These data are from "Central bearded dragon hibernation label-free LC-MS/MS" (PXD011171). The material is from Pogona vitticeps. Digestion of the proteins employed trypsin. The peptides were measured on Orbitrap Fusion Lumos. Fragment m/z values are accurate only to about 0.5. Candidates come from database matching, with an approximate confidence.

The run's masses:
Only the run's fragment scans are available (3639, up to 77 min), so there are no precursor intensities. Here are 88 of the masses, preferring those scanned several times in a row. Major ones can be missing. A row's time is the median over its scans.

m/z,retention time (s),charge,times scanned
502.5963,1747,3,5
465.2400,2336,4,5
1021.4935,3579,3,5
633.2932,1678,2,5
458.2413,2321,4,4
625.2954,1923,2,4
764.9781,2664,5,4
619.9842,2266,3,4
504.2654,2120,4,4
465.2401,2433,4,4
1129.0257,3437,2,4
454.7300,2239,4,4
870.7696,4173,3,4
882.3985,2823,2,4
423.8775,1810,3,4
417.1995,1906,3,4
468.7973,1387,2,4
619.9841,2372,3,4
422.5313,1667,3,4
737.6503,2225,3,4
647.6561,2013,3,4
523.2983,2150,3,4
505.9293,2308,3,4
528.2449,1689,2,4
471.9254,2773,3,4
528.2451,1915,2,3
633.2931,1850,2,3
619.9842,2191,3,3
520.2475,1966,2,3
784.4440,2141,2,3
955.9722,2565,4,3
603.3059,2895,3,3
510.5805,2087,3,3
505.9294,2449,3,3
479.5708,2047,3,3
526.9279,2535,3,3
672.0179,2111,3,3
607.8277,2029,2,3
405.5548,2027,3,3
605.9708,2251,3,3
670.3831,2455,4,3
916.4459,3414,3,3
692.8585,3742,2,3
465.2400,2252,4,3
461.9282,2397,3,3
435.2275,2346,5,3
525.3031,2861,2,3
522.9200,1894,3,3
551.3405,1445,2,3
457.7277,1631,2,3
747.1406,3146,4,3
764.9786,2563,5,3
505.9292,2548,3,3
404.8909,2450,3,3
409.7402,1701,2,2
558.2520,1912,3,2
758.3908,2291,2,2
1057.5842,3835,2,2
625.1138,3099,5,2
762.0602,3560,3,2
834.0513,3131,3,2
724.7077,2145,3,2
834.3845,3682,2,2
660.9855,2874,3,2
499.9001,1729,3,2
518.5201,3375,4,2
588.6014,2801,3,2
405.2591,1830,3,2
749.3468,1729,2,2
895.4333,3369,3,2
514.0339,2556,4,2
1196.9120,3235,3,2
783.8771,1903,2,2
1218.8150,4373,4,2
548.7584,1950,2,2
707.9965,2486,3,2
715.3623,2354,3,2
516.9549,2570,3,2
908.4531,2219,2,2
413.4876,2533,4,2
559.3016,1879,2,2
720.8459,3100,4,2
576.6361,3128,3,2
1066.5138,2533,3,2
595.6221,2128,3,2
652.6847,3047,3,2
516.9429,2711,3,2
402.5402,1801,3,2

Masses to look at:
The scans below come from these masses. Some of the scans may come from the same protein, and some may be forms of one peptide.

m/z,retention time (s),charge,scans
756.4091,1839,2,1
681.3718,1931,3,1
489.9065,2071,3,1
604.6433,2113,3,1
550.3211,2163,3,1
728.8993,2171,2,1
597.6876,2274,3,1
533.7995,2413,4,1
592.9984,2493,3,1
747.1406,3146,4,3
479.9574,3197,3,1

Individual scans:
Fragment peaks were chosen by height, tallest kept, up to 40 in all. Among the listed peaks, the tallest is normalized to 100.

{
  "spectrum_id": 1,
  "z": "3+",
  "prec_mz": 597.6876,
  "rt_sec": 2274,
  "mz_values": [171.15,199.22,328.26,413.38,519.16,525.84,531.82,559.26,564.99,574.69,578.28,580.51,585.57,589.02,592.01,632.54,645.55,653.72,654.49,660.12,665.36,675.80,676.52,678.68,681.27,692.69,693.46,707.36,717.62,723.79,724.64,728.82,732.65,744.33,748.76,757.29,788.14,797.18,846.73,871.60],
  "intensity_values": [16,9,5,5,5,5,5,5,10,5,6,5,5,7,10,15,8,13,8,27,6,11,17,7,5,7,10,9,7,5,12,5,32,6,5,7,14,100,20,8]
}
Putative IDs:
* VVELSPERHVVTKAVK (0.99)
From: Titin (TTN, A0ABM5EUM0)
Peak assignments: 171.15 a2+, 199.22 b2+, 328.26 b3+, 531.82 y14+++, 564.99 b10-H2O++ or y15+++, 592.01 precursor-H2O+++, 632.54 y11++, 645.55 y6+, 675.80 y12++, 732.65 y13++, 744.33 y7+, 788.14 y14-H2O++, 797.18 y14++, 846.73 y15++

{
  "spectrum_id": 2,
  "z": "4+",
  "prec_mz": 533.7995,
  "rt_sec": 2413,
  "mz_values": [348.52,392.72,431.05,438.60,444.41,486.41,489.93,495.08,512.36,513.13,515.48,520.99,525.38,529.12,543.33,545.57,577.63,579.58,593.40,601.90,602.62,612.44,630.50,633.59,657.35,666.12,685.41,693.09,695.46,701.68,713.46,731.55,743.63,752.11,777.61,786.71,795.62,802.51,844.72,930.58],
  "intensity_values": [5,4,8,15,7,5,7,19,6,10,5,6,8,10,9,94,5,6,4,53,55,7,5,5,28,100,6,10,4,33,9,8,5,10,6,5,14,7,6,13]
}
Putative IDs:
* TKTIVSTAQITQTTQRQAR (0.99)
From: Titin (TTN, A0ABM5EUM0)
Peak assignments: 431.05 y7++, 444.41 b4+, 495.08 y8++, 512.36 y4-H2O+, 525.38 b5-H2O+, 543.33 b5+, 545.57 y9++, 601.90 y10++, 612.44 b6-H2O+, 630.50 b6+, 657.35 y11-NH3++ or y11-H2O++, 666.12 y11++, 701.68 y12++, 713.46 b7-H2O+, 731.55 b7+, 752.11 y13++, 795.62 y14++, 802.51 b8+, 930.58 b9+

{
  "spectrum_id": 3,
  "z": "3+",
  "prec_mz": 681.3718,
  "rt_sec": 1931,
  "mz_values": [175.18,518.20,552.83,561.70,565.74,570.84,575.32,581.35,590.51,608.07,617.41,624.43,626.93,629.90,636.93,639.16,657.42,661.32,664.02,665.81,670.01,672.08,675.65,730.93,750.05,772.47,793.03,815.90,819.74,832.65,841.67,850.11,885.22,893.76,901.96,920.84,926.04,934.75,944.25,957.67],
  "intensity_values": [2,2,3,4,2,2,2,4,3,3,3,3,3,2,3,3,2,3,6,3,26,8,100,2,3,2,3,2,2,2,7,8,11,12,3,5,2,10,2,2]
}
Putative IDs:
* QQSPSPVRQSPSPVRHVR (0.90)
From: Titin (TTN, A0ABM5EUM0)
Peak assignments: 175.18 y1+, 675.65 precursor-H2O+++, 850.11 y15++, 885.22 b16++, 893.76 y16++, 934.75 b17++, 957.67 y17++

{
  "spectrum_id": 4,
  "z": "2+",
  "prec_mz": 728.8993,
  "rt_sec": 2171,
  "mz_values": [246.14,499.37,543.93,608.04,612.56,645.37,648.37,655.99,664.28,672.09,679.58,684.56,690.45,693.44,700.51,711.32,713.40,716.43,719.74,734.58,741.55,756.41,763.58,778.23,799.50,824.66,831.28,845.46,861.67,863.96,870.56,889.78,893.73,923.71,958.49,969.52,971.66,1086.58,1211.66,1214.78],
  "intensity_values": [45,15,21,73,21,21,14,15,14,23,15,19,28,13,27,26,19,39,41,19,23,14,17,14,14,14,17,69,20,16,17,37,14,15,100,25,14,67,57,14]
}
Putative IDs:
* IEKKIEAHFDAR (0.99)
From: Titin (TTN, A0ABM5EUM0)
Peak assignments: 246.14 y2+, 499.37 b4+, 543.93 y9++, 608.04 y10++, 612.56 b5+, 645.37 y5+, 716.43 y6+, 719.74 precursor-H2O++, 741.55 b6+, 845.46 y7+, 958.49 y8+, 1086.58 y9+, 1211.66 b10+, 1214.78 y10+

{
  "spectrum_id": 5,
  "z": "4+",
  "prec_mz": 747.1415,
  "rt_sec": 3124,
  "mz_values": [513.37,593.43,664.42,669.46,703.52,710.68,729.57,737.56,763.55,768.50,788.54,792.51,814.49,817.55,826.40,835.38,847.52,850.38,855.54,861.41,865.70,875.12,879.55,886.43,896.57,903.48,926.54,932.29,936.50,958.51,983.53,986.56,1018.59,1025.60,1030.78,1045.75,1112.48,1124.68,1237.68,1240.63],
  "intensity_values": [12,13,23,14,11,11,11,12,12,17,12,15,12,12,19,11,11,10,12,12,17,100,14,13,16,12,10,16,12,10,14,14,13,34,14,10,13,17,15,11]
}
Putative IDs:
* KAQAGAAAVGAEVLPPWKQEGYVATSETR (0.99)
From: Titin (TTN, A0ABM5EUM0)
Peak assignments: 513.37 b12++, 593.43 y5+, 664.42 y6+, 669.46 b8+, 763.55 y7+, 768.50 b9+, 875.12 y15++, 879.55 b11-NH3+, 896.57 b11+, 926.54 y8+, 983.53 y9+, 1025.60 b12+, 1030.78 b21++, 1045.75 y18++, 1112.48 y10+ or b22++, 1124.68 b13+, 1237.68 b14+, 1240.63 y11+

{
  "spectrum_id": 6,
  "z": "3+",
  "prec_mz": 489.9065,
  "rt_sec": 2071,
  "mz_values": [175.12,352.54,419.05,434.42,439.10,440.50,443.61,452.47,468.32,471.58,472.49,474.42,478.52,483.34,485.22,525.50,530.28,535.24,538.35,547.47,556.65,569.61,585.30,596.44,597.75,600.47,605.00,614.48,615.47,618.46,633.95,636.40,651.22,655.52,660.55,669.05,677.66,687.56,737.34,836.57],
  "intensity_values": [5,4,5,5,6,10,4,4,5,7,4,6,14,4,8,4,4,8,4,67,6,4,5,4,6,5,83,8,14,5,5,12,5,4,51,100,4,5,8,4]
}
Putative IDs:
* MQDTRVTTTQMR (0.99)
From: Titin (TTN, A0ABM5EUM0)
Peak assignments: 175.12 y1+, 440.50 y11-H2O+++, 535.24 y4+, 547.47 y9++, 605.00 y10++, 636.40 y5+, 669.05 y11++, 737.34 y6+, 836.57 y7+

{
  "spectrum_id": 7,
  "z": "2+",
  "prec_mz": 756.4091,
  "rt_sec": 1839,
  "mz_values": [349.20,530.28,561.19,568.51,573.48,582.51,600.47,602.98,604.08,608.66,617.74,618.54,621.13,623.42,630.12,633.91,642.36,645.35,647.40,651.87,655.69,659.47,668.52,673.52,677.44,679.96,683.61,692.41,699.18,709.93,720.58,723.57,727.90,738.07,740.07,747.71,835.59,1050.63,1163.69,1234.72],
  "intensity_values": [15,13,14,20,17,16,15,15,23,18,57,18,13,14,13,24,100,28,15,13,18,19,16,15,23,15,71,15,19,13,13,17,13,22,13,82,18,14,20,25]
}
Putative IDs:
* LDHNRAKSQIAMK (0.99)
From: Malate dehydrogenase (MDH1, A0A6J0UFW8)
Peak assignments: 349.20 y3+, 582.51 b10++, 617.74 b11++, 642.36 y11++, 677.44 y6+, 683.61 b12++, 747.71 precursor-H2O++, 835.59 b7+, 1050.63 b9+, 1163.69 b10+, 1234.72 b11+

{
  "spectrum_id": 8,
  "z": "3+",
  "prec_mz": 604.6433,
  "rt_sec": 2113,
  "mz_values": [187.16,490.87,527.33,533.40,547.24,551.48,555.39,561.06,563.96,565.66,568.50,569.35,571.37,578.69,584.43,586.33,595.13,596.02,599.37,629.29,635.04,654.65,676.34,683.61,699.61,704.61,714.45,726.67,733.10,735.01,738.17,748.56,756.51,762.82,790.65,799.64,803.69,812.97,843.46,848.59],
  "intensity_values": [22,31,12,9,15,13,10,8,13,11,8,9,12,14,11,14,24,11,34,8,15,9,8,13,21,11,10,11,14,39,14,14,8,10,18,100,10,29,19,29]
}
Putative IDs:
* TIEAEAAHGTVTRHYR (0.99)
From: Isocitrate dehydrogenase [NADP] (IDH2, A0ABM5EYM7)
Peak assignments: 187.16 a2+, 563.96 y9++, 599.37 y10++, 635.04 y11++, 699.61 y12++, 714.45 y5-H2O+, 735.01 y13++, 738.17 b14++, 799.64 y14++

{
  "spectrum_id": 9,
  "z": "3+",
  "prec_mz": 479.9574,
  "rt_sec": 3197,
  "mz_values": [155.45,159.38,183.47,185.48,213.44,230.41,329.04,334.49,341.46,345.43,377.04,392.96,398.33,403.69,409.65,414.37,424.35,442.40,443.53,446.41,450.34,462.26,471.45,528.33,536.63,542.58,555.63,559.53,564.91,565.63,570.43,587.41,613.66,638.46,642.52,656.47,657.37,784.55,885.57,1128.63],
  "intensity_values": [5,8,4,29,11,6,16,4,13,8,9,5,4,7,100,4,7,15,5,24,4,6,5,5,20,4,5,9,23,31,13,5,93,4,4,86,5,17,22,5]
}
Putative IDs:
* LVPGWTKPITIGR (0.99)
From: Isocitrate dehydrogenase [NADP] (IDH2, A0ABM5EYM7)
Peak assignments: 159.38 imm(W), 185.48 a2+, 213.44 b2+, 329.04 y6++, 345.43 y3+, 377.04 y10+++, 392.96 y7++, 409.65 y11+++, 442.40 y12+++, 446.41 y4+, 536.63 y9++, 542.58 y5-NH3+, 559.53 y5+, 564.91 y10++, 613.66 y11++, 638.46 y6-H2O+, 656.47 y6+, 657.37 y6+ isotope, 784.55 y7+, 885.57 y8+, 1128.63 y10+

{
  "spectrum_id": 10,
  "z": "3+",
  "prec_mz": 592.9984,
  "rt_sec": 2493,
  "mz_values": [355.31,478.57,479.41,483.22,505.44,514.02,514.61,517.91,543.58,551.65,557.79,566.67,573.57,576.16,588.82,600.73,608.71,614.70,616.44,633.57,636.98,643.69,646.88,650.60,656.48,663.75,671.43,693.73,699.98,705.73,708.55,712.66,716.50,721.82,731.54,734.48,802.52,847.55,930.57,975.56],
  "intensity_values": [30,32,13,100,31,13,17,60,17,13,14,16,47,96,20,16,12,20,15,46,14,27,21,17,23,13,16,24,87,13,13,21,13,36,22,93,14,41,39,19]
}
Compared with scan 2, this peptide measures about 355.20 Da lighter. The peaks in common include scan 2's b5+, b7+, b8+ and b9+.
Putative IDs:
* TKTIVSTAQITQTTQR (0.90)
From: Titin (TTN, A0ABM5EUM0)
Peak assignments: 505.44 y4+, 543.58 b5+, 616.44 y5-NH3+, 633.57 y5+, 636.98 b12++, 716.50 y6-H2O+, 731.54 b7+, 734.48 y6+, 802.52 b8+, 847.55 y7+, 930.57 b9+, 975.56 y8+

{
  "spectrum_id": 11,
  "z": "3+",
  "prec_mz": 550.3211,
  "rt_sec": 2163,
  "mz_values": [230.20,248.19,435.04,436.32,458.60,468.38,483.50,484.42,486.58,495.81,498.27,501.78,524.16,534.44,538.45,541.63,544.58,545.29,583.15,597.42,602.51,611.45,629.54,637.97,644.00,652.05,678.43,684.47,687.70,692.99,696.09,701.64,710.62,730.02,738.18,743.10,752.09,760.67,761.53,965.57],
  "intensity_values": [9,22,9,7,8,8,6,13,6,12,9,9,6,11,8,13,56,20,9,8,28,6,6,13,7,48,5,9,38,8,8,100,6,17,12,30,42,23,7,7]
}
Putative IDs:
* RVVELSPERHVVTK (0.99)
From: Titin (TTN, A0ABM5EUM0)
Peak assignments: 230.20 y2-H2O+, 248.19 y2+, 435.04 y7++ or b11+++, 483.50 y8++, 484.42 b4+, 501.78 b13+++, 544.58 precursor-H2O+++, 597.42 b5+, 602.51 b10++, 652.05 b11++, 684.47 b6+, 701.64 b12++, 738.18 y13-H2O++, 743.10 b13-H2O++, 752.09 b13++, 965.57 y8+

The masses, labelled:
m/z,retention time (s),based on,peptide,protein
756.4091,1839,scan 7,LDHNRAKSQIAMK,MDH1
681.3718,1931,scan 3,QQSPSPVRQSPSPVRHVR,TTN
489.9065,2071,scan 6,MQDTRVTTTQMR,TTN
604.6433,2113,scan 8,TIEAEAAHGTVTRHYR,IDH2
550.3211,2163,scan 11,RVVELSPERHVVTK,TTN
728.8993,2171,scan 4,IEKKIEAHFDAR,TTN
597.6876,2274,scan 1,VVELSPERHVVTKAVK,TTN
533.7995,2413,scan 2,TKTIVSTAQITQTTQRQAR,TTN
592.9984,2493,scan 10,TKTIVSTAQITQTTQR,TTN
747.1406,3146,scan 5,KAQAGAAAVGAEVLPPWKQEGYVATSETR,TTN
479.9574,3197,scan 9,LVPGWTKPITIGR,IDH2

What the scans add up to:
- Scans 1, 2, 3, 4, 5, 6, 10 and 11: 8 peptides of Titin (TTN, A0ABM5EUM0). These scans cover residues 205-235, 283-300, 340-380 and 713-729 of its 35318 residues.
- Scans 8 and 9: 2 peptides of Isocitrate dehydrogenase [NADP] (IDH2, A0ABM5EYM7). These scans cover residues 158-170 and 339-354 of its 450 residues.